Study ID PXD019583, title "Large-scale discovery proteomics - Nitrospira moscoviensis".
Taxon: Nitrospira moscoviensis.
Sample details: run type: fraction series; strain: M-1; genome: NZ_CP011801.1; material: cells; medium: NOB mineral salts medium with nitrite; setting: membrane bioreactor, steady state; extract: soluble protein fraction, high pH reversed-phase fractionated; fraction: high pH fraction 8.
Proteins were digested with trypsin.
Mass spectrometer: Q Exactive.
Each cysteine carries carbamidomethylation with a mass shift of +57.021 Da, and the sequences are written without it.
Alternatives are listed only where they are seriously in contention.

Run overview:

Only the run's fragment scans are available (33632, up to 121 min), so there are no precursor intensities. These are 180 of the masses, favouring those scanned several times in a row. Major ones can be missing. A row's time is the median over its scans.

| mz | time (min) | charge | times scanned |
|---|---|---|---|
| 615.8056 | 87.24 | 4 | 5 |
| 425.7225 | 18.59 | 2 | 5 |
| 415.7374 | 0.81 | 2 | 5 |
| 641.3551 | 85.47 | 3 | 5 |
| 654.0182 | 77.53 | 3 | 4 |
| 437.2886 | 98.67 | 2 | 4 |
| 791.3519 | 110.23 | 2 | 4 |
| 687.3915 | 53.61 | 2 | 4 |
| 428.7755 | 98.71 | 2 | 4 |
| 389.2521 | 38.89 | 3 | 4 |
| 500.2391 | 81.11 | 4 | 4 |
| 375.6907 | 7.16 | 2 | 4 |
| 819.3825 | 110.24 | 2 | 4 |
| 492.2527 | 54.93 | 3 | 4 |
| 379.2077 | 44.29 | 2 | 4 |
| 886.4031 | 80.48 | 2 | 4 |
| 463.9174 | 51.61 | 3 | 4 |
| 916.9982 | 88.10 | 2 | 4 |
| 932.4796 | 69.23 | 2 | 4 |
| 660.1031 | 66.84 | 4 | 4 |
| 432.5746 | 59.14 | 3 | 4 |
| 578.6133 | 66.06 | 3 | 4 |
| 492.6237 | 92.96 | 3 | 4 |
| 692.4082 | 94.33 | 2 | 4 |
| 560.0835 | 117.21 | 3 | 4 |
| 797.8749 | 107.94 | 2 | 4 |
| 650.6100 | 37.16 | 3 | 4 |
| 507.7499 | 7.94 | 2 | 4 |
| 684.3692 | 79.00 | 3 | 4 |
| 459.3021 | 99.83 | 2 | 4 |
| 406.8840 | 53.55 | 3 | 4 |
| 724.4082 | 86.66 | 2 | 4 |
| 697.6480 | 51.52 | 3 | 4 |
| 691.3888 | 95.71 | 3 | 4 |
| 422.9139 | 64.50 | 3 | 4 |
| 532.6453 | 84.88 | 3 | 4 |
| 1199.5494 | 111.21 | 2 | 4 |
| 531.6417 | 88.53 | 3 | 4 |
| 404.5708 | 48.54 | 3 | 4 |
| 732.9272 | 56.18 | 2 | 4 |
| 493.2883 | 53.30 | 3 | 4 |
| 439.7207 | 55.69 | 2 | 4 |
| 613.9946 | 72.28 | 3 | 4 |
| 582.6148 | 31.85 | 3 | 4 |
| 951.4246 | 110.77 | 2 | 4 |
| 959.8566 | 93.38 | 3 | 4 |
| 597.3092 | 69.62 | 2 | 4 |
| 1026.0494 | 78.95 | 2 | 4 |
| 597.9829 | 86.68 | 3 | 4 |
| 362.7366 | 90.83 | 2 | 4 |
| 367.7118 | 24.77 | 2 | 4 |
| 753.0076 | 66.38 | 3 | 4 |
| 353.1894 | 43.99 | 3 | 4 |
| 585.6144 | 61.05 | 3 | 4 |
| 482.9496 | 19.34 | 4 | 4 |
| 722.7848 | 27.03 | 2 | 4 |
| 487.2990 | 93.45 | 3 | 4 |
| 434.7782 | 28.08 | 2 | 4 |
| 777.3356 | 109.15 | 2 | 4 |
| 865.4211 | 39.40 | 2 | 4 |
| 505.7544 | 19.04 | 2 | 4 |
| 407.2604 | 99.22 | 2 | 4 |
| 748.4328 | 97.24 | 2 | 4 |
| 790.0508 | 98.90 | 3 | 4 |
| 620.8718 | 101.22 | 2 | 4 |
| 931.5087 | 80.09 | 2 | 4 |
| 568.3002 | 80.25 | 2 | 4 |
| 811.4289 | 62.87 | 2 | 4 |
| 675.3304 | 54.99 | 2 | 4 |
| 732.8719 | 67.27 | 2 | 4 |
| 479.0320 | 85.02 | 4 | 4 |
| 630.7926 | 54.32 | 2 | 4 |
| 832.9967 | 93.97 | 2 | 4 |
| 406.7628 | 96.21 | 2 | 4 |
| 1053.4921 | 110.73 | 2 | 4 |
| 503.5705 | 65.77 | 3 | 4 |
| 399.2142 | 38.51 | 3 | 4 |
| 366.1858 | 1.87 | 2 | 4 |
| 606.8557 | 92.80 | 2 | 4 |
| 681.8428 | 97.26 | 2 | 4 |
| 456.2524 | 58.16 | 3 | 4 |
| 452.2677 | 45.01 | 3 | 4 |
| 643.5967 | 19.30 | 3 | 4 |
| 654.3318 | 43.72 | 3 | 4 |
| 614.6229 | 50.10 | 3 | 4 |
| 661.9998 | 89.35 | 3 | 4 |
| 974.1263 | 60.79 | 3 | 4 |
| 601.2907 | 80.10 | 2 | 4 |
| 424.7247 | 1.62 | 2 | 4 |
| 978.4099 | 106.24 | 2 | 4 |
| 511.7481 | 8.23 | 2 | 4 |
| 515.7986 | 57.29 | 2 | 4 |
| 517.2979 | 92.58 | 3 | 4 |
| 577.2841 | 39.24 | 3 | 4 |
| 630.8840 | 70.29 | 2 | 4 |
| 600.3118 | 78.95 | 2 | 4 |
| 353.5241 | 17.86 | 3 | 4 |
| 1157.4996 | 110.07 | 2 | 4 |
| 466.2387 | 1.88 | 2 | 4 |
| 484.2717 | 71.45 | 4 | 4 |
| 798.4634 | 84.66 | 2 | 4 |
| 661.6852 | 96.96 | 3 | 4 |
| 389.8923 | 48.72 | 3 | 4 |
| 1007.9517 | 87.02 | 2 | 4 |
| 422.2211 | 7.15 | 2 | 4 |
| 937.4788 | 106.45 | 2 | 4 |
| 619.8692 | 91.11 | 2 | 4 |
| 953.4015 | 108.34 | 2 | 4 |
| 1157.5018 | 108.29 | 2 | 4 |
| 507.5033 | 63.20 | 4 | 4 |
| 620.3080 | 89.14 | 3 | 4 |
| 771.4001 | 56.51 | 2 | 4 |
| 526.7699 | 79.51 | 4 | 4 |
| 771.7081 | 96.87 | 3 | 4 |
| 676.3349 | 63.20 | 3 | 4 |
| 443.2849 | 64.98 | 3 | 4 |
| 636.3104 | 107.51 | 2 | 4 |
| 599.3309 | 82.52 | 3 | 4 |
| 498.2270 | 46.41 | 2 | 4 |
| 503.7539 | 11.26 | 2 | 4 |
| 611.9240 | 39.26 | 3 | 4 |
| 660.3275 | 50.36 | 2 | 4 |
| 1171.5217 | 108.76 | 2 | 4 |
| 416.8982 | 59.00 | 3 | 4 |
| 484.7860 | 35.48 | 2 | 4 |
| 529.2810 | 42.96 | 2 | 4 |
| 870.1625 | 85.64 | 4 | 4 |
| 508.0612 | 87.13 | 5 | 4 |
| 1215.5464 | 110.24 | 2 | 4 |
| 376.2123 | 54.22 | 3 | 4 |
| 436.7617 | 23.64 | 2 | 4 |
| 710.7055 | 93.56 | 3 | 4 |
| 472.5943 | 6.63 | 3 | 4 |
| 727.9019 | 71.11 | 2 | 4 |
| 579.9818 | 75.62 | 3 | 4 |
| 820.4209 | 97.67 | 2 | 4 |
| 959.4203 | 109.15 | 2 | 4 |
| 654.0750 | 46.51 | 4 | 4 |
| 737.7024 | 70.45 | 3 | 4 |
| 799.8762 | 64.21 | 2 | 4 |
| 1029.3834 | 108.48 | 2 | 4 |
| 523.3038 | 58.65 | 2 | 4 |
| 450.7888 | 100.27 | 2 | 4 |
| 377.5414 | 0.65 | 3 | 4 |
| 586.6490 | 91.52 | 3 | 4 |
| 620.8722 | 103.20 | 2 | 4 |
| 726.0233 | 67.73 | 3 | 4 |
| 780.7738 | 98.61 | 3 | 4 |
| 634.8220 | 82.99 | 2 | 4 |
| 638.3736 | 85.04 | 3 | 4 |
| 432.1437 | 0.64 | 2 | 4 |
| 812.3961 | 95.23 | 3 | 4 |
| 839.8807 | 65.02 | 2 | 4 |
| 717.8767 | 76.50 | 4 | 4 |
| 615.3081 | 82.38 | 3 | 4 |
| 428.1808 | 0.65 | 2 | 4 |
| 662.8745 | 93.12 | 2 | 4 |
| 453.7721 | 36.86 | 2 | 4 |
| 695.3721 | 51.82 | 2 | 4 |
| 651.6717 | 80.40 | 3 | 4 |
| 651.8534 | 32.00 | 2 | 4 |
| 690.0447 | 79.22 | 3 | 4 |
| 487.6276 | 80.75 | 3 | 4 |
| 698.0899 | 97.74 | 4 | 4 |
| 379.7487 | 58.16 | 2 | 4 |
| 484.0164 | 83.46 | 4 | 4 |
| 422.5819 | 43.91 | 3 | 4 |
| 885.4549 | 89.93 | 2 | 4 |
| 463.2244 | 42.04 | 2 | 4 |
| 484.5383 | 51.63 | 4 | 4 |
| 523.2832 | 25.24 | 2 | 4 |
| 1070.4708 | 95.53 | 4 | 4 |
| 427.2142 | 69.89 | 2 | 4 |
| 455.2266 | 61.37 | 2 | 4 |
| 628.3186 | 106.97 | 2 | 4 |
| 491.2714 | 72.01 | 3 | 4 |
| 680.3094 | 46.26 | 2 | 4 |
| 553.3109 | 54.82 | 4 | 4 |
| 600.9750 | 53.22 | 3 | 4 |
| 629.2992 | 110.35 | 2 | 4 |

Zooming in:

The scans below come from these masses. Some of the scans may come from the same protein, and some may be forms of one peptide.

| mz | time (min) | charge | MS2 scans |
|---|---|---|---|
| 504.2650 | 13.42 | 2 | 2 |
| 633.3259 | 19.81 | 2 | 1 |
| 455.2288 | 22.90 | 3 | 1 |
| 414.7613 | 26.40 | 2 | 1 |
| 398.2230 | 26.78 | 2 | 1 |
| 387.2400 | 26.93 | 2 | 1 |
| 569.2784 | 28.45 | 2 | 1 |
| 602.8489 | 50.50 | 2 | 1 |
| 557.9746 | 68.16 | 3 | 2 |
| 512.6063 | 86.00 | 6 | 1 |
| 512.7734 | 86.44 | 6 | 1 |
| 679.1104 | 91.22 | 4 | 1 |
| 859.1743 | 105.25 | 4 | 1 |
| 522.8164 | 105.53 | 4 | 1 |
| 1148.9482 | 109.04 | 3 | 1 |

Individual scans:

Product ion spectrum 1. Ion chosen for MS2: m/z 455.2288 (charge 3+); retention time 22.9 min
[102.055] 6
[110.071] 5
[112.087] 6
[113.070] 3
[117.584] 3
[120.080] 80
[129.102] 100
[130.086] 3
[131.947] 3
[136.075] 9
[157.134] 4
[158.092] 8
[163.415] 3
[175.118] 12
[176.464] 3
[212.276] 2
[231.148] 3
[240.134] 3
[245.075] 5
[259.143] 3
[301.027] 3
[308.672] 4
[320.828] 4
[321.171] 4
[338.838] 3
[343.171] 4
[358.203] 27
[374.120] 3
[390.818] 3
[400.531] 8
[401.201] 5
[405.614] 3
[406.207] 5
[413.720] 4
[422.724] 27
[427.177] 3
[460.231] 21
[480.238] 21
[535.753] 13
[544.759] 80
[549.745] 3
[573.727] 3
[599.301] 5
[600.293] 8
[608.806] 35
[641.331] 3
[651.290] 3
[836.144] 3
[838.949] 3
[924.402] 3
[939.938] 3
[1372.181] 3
Suggested sequence: FKEDEVRPMGR - 0.99
Peak assignments: immonium E = 102.055, immonium R-NH3 = 112.087, immonium F = 120.080, y(1)-NH3 = 158.092, y(1) = 175.118, int. ED = 245.075, b(2)-NH3 = 259.143, y(5) 2+ = 308.672, y(6) 2+ = 358.203, int. EDE = 374.120, y(10) 3+ = 406.207, y(7)-H2O 2+ = 413.720, y(7) 2+ = 422.724, y(4) = 460.231, y(8) 2+ = 480.238, y(9)-H2O 2+ = 535.753, y(9) 2+ = 544.759, y(5)-NH3 = 599.301, y(10)-NH3 2+ = 600.293, y(10) 2+ = 608.806

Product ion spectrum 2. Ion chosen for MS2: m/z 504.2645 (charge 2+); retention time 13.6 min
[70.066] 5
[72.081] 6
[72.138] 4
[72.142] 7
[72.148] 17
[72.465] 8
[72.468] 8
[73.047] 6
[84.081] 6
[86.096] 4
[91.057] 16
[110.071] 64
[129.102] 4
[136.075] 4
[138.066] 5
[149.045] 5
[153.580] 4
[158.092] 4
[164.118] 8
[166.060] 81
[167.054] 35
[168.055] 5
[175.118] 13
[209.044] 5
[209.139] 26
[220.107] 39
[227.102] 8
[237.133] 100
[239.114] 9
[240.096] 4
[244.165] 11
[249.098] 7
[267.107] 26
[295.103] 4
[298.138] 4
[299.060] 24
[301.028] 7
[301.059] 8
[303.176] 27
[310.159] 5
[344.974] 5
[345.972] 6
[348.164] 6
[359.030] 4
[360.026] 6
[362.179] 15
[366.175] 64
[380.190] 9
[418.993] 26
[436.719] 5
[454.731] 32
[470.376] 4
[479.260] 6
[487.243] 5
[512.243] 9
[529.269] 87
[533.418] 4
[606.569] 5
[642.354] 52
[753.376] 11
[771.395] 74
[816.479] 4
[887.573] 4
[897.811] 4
Suggested sequence: VHEIPEAGR - 0.99
Peak assignments: immonium P = 70.066, immonium V = 72.081, immonium L/I = 86.096, immonium H = 110.071, y(1)-NH3 = 158.092, y(1) = 175.118, a(2) = 209.139, int. PE = 227.102, b(2) = 237.133, int. HE-CO = 239.114, int. HE-H2O = 249.098, int. HE = 267.107, int. PEA = 298.138, y(3) = 303.176, b(3)-H2O = 348.164, int. HEI-H2O = 362.179, b(3) = 366.175, int. HEI = 380.190, y(8) 2+ = 454.731, b(4) = 479.260, y(5)-NH3 = 512.243, y(5) = 529.269, y(6) = 642.354, y(7) = 771.395

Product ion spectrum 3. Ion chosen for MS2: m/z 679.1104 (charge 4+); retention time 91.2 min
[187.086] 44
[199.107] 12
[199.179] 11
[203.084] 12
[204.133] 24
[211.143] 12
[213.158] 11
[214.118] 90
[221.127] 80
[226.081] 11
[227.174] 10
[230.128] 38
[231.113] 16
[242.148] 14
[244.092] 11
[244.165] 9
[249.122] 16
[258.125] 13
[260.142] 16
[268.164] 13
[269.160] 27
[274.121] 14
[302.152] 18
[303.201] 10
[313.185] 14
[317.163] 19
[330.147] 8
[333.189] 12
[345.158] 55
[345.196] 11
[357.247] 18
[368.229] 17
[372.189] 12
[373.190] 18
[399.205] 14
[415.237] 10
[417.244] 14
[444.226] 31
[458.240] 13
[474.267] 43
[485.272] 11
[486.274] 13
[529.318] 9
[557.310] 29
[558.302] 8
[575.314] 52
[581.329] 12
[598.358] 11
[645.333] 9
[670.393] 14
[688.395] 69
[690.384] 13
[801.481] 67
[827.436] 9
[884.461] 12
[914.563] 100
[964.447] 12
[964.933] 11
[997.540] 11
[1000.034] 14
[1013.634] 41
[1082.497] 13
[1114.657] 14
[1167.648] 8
Suggested sequence: AWPTMKPLLDAANHAVLGHGFEPLK - 0.90
Peak assignments: a(2) = 230.128, b(2) = 258.125, y(9) 3+ = 333.189, y(3) = 357.247, y(11)-H2O 2+ = 575.314, y(6) = 690.384, y(7) = 827.436, y(8) = 884.461, y(9) = 997.540, y(19) 2+ = 1000.034, y(11) = 1167.648
Probable second peptide in the scan: AAAMVLIITGNVGK (2+, m/z 679.40): y(2) = 204.133, b(3) = 214.118, y(3) = 303.201, b(4) = 345.158, y(4) = 417.244, b(5) = 444.226, y(5) = 474.267, b(6) = 557.310, b(7) = 670.393, y(7) = 688.395, y(8) = 801.481, y(9) = 914.563, y(10) = 1013.634

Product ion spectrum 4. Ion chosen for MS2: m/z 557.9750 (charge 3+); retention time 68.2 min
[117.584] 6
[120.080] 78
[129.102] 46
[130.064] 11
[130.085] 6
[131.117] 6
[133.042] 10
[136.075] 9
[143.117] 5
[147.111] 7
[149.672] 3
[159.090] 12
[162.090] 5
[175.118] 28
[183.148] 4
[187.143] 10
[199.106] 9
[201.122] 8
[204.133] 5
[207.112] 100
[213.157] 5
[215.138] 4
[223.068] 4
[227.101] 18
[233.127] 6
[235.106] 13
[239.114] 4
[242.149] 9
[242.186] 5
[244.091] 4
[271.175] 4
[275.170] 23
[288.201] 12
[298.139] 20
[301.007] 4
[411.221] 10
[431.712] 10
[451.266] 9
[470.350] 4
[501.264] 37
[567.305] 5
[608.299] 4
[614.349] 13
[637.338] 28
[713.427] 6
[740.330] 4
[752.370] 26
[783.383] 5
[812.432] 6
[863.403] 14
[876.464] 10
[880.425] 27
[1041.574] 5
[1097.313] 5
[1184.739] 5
Suggested sequence: LKPEALCFVLPEAGK - 0.99
Peak assignments: immonium F = 120.080, y(1)-H2O = 129.102, y(1)-NH3 = 130.085, immonium C(cam) = 133.042, y(1) = 147.111, y(2) = 204.133, b(2) = 242.186, y(3) = 275.170, int. PEA = 298.139, int. PEAL = 411.221, y(5) = 501.264, y(10) 2+ = 567.305, y(6) = 614.349, y(7) = 713.427, b(7) = 812.432

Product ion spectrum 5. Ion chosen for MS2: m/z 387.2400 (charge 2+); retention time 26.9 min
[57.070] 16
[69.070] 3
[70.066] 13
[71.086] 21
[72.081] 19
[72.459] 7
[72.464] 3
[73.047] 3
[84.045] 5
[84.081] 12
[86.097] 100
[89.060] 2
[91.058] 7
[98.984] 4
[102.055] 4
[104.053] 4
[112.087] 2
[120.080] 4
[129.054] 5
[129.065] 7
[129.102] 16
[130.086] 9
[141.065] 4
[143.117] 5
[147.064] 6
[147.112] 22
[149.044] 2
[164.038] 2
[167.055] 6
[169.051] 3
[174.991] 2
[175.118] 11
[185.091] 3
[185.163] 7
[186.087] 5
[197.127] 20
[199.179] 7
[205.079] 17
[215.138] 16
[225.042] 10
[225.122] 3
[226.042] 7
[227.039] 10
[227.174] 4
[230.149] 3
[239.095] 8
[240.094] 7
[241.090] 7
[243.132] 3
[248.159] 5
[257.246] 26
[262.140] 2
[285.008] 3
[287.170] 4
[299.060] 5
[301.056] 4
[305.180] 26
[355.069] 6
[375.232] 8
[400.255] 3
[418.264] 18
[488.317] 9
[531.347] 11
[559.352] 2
Suggested sequence: EILLGTK - 0.99
Peak assignments: immonium E-H2O = 84.045, immonium K-NH3 = 84.081, immonium L/I = 86.097, a(1) = 102.055, y(1)-H2O = 129.102, y(1)-NH3 = 130.086, y(1) = 147.112, a(2) = 215.138, b(2)-H2O = 225.122, y(2)-H2O = 230.149, b(2) = 243.132, y(2) = 248.159, y(3)-H2O = 287.170, y(3) = 305.180, y(4)-H2O = 400.255, y(4) = 418.264, y(5) = 531.347

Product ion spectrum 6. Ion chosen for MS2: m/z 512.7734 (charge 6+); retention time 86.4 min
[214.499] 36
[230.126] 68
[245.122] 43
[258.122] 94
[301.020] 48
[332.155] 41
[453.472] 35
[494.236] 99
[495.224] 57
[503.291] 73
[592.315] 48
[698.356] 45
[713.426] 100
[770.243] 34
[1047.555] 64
Suggested sequence: AWPTMKPLLDAANHAVLGHGFEPLKAER as its M+2 isotope - 0.60
Peak assignments: a(2) = 230.126, b(2) = 258.122, y(4) = 503.291, y(10) 2+ = 592.315, y(6) = 713.426

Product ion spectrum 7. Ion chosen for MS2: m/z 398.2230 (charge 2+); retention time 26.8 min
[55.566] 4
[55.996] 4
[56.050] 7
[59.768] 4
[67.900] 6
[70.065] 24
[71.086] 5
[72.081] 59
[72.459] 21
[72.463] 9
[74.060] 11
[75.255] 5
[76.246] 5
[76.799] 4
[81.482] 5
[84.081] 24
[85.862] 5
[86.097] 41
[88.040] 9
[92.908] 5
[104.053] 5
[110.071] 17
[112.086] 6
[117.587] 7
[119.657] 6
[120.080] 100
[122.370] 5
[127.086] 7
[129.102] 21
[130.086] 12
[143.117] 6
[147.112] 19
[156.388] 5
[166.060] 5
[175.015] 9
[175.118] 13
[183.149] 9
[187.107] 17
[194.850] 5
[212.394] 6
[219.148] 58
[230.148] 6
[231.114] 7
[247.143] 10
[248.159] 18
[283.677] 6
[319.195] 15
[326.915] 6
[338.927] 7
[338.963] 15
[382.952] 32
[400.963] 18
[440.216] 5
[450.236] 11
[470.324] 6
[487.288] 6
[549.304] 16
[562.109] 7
Suggested sequence: FVVMATK - 0.99
Peak assignments: immonium V = 72.081, immonium T = 74.060, immonium K-NH3 = 84.081, immonium M = 104.053, immonium F = 120.080, y(1)-H2O = 129.102, y(1)-NH3 = 130.086, y(1) = 147.112, a(2) = 219.148, y(2)-H2O = 230.148, int. VM = 231.114, b(2) = 247.143, y(2) = 248.159, y(3) = 319.195, y(4) = 450.236, y(5) = 549.304

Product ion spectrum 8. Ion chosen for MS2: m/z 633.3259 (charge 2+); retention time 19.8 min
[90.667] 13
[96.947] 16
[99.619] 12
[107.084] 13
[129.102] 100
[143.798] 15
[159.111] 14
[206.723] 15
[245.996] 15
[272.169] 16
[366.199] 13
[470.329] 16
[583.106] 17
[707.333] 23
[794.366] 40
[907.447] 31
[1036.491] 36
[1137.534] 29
Suggested sequence: KTELSAYSNPR - 0.99
Peak assignments: y(2) = 272.169, y(6) = 707.333, y(7) = 794.366, y(8) = 907.447, y(9) = 1036.491, y(10) = 1137.534

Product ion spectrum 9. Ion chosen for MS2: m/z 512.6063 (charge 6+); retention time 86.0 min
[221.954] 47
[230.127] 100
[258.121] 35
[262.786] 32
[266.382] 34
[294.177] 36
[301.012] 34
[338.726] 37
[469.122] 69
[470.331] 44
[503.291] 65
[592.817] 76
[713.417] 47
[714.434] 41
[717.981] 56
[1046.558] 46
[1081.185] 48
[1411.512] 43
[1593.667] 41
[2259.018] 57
Suggested sequence: AWPTMKPLLDAANHAVLGHGFEPLKAER as its M+1 isotope - 0.60
Peak assignments: a(2) = 230.127, b(2) = 258.121, y(4) = 503.291, y(6) = 713.417, y(9) = 1046.558

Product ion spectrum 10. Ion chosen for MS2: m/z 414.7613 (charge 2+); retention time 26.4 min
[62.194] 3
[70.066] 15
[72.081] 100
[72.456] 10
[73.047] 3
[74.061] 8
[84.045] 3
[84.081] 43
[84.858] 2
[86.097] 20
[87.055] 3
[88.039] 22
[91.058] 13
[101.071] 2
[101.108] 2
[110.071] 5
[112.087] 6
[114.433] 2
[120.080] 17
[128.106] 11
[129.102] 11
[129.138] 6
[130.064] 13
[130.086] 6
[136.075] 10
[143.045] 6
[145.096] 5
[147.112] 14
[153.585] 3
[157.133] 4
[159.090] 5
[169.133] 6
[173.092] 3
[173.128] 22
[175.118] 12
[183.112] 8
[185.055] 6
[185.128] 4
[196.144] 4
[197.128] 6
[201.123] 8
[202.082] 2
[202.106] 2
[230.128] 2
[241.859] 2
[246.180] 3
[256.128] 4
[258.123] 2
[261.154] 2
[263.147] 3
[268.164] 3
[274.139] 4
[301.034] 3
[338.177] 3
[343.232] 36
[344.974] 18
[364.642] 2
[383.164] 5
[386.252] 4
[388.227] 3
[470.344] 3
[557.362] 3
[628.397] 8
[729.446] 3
Suggested sequence: VTATLPVK - 0.99
Peak assignments: immonium P = 70.066, immonium V = 72.081, immonium T = 74.061, immonium K-NH3 = 84.081, immonium L/I = 86.097, immonium K = 101.108, y(1)-H2O = 129.102, y(1)-NH3 = 130.086, int. TA-CO = 145.096, y(1) = 147.112, int. PV-CO = 169.133, int. TA = 173.092, a(2) = 173.128, b(2)-H2O = 183.112, int. PV = 197.128, b(2) = 201.123, y(2) = 246.180, int. TAT-H2O = 256.128, int. TAT = 274.139, y(3) = 343.232, y(5) = 557.362, y(6) = 628.397, y(7) = 729.446

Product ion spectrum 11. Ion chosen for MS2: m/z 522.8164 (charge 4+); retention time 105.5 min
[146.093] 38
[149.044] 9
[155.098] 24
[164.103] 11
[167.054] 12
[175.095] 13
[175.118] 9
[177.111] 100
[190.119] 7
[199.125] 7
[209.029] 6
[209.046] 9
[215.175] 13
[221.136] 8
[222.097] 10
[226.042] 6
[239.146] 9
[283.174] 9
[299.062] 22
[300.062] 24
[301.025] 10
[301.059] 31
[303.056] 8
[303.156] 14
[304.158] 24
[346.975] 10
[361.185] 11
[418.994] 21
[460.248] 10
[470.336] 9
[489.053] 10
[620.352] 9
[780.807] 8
Suggested sequence: unidentified

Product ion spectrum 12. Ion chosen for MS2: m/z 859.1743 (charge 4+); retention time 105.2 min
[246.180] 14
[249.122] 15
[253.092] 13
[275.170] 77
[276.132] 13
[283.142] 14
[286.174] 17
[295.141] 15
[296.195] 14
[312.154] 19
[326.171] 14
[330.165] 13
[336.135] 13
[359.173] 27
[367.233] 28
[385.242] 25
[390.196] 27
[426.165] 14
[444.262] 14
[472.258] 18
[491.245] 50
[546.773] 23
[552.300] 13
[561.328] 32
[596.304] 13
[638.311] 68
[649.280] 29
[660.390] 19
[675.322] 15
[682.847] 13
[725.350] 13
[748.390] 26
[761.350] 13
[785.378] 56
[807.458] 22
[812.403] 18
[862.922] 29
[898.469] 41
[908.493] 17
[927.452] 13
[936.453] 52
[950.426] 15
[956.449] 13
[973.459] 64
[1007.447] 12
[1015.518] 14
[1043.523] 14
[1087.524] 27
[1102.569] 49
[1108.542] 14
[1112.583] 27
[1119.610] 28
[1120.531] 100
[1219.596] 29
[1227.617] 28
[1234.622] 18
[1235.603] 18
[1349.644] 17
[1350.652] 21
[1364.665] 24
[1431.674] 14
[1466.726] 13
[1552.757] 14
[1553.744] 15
Suggested sequence: IGMGIKEEDFVETLFTASTHDTLLFFTDAGK - 0.99
Peak assignments: int. FT = 249.122, int. HD = 253.092, y(3) = 275.170, int. FF = 295.141, int. VET-H2O = 312.154, int. VET = 330.165, b(4) = 359.173, y(4) = 390.196, a(5) = 444.262, b(5) = 472.258, y(5) = 491.245, y(6) = 638.311, y(12) 2+ = 682.847, b(13) 2+ = 725.350, y(7) = 785.378, y(15) 2+ = 812.403, y(16) 2+ = 862.922, y(8) = 898.469, y(17)-H2O 2+ = 927.452, y(17) 2+ = 936.453, b(9)-NH3 = 956.449, b(9) = 973.459, y(19) 2+ = 1043.523, y(10) = 1112.583, b(10) = 1120.531, b(11) = 1219.596, y(11) = 1227.617, y(12) = 1364.665, b(13)-H2O = 1431.674, y(14) = 1552.757
Probable second peptide in the scan: VITAIGMFYDLDDPNTFVSDIVK (3+, m/z 858.43): y(2) = 246.180, b(4) = 385.242, y(6) = 660.390, y(7) = 807.458, y(11) = 1234.622, y(12) = 1349.644

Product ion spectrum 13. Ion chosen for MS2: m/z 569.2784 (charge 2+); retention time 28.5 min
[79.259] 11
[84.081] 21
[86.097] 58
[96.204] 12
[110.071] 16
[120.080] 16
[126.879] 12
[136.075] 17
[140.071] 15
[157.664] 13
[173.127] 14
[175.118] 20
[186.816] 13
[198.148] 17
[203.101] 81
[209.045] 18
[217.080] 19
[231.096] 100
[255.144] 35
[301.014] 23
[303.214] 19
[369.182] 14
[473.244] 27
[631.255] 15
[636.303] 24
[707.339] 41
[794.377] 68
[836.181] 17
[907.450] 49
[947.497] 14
Compared with scan 8, the neutral mass is about 128.10 Da lighter. The peaks in common include scan 8's y(6), y(7) and y(8).
Suggested sequence: TELSAYSNPR - 0.99
Peak assignments: immonium L/I = 86.097, immonium Y = 136.075, y(1) = 175.118, a(2) = 203.101, b(2) = 231.096, y(2)-NH3 = 255.144, y(3)-NH3 = 369.182, y(4) = 473.244, y(5) = 636.303, y(6) = 707.339, y(7) = 794.377, y(8) = 907.450

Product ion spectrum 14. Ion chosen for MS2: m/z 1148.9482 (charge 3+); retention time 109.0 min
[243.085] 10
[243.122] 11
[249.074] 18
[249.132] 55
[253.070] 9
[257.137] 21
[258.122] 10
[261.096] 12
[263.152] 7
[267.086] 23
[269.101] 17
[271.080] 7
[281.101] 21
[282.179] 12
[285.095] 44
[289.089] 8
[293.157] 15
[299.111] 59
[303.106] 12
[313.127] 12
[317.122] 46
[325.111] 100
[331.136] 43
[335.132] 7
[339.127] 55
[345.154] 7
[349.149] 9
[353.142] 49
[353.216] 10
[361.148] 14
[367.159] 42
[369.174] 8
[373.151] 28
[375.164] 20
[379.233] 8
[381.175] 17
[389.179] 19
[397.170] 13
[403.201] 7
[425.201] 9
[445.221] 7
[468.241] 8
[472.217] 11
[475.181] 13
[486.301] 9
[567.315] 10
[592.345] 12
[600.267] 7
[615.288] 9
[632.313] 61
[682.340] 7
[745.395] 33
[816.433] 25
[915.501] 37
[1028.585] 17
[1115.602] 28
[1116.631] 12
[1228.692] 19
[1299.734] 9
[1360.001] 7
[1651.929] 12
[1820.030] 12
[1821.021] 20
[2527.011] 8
Suggested sequence: AWDVQPGDVVVDLTGAPAPIAAALSIVALPWSSR as its M+2 isotope - 0.90
Peak assignments: b(2) = 258.122, int. API = 282.179, a(3) = 345.154, int. APIA = 353.216, int. WSS = 361.148, int. PGDV = 369.174, b(3) = 373.151, int. PAPI = 379.233, int. PGDVV = 468.241, b(4) = 472.217, b(5) = 600.267, y(5)-NH3 = 615.288, y(5) = 632.313, y(6) = 745.395, y(7) = 816.433, y(8) = 915.501, y(9) = 1028.585, y(10) = 1115.602, y(11) = 1228.692, y(12) = 1299.734, y(16) = 1651.929, y(18) = 1820.030, y(18) 13C = 1821.021

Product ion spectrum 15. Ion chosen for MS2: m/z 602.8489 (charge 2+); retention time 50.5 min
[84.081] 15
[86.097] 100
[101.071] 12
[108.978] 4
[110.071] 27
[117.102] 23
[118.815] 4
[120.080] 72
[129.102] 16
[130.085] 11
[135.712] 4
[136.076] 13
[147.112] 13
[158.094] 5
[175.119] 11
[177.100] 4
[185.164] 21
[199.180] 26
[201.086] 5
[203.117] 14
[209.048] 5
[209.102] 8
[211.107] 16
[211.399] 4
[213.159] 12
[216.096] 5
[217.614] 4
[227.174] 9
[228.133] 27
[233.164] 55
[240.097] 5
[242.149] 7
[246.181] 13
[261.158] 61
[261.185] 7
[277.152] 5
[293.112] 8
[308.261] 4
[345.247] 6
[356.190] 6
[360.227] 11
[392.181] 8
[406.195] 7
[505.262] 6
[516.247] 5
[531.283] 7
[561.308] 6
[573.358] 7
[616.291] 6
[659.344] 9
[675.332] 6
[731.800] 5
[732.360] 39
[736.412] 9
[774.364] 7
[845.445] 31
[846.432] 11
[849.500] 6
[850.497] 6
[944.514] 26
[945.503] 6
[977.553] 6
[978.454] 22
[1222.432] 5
Suggested sequence: VQQLYEVVVK - 0.99
Peak assignments: immonium K-NH3 = 84.081, immonium L/I = 86.097, immonium Q = 101.071, y(1)-H2O = 129.102, y(1)-NH3 = 130.085, immonium Y = 136.076, y(1) = 147.112, b(2)-NH3 = 211.107, b(2) = 228.133, y(2) = 246.181, y(3) = 345.247, b(3) = 356.190, int. YEV = 392.181, int. LYE = 406.195, int. LYEV = 505.262, y(5) = 573.358, y(6) = 736.412, y(7) = 849.500, y(8) = 977.553
Probable second peptide in the scan: FIVLGSGQVRE (2+, m/z 602.84): b(2) = 261.158, b(3) = 360.227, y(4) = 531.283, y(6) = 675.332, y(7) = 732.360, y(8) = 845.445, y(9) = 944.514

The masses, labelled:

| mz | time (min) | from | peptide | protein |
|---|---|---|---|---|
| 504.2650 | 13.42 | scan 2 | VHEIPEAGR | gyrA |
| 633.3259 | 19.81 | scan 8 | KTELSAYSNPR | gyrA |
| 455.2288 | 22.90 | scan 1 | FKEDEVRPMGR | gyrA |
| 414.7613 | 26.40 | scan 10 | VTATLPVK | gyrA |
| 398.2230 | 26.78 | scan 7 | FVVMATK | gyrA |
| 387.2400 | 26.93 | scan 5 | EILLGTK | gyrA |
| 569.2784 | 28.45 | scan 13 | TELSAYSNPR | gyrA |
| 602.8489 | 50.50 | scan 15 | VQQLYEVVVK | Csm6 6H domain-containing protein (A0A0K2GJ71) |
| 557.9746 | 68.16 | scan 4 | LKPEALCFVLPEAGK | Csm6 6H domain-containing protein (A0A0K2GJ71) |
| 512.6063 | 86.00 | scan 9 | AWPTMKPLLDAANHAVLGHGFEPLKAER as its M+1 isotope (uncertain) | Csm6 6H domain-containing protein (A0A0K2GJ71), if the peptide is right |
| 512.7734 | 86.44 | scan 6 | AWPTMKPLLDAANHAVLGHGFEPLKAER as its M+2 isotope (uncertain) | Csm6 6H domain-containing protein (A0A0K2GJ71), if the peptide is right |
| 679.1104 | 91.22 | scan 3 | AWPTMKPLLDAANHAVLGHGFEPLK | Csm6 6H domain-containing protein (A0A0K2GJ71) |
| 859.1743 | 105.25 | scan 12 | IGMGIKEEDFVETLFTASTHDTLLFFTDAGK | gyrA |
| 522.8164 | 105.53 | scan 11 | unassigned | - |
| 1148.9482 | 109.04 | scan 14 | AWDVQPGDVVVDLTGAPAPIAAALSIVALPWSSR as its M+2 isotope | Csm6 6H domain-containing protein (A0A0K2GJ71) |

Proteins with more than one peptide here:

- Scans 1, 2, 5, 7, 8, 10, 12 and 13: 8 peptides of DNA gyrase subunit A (gyrA, A0A0K2G694). These scans cover residues 534-564, 570-578, 597-604, 611-617, 623-633, 659-665 and 672-682 of its 824 residues.
- Scans 3, 4, 14 and 15: 4 peptides of Csm6 6H domain-containing protein (NITMOv2_4618, A0A0K2GJ71). These scans cover residues 28-42, 88-121, 364-388 and 392-401 of its 418 residues. Scans 6 and 9 may belong here too.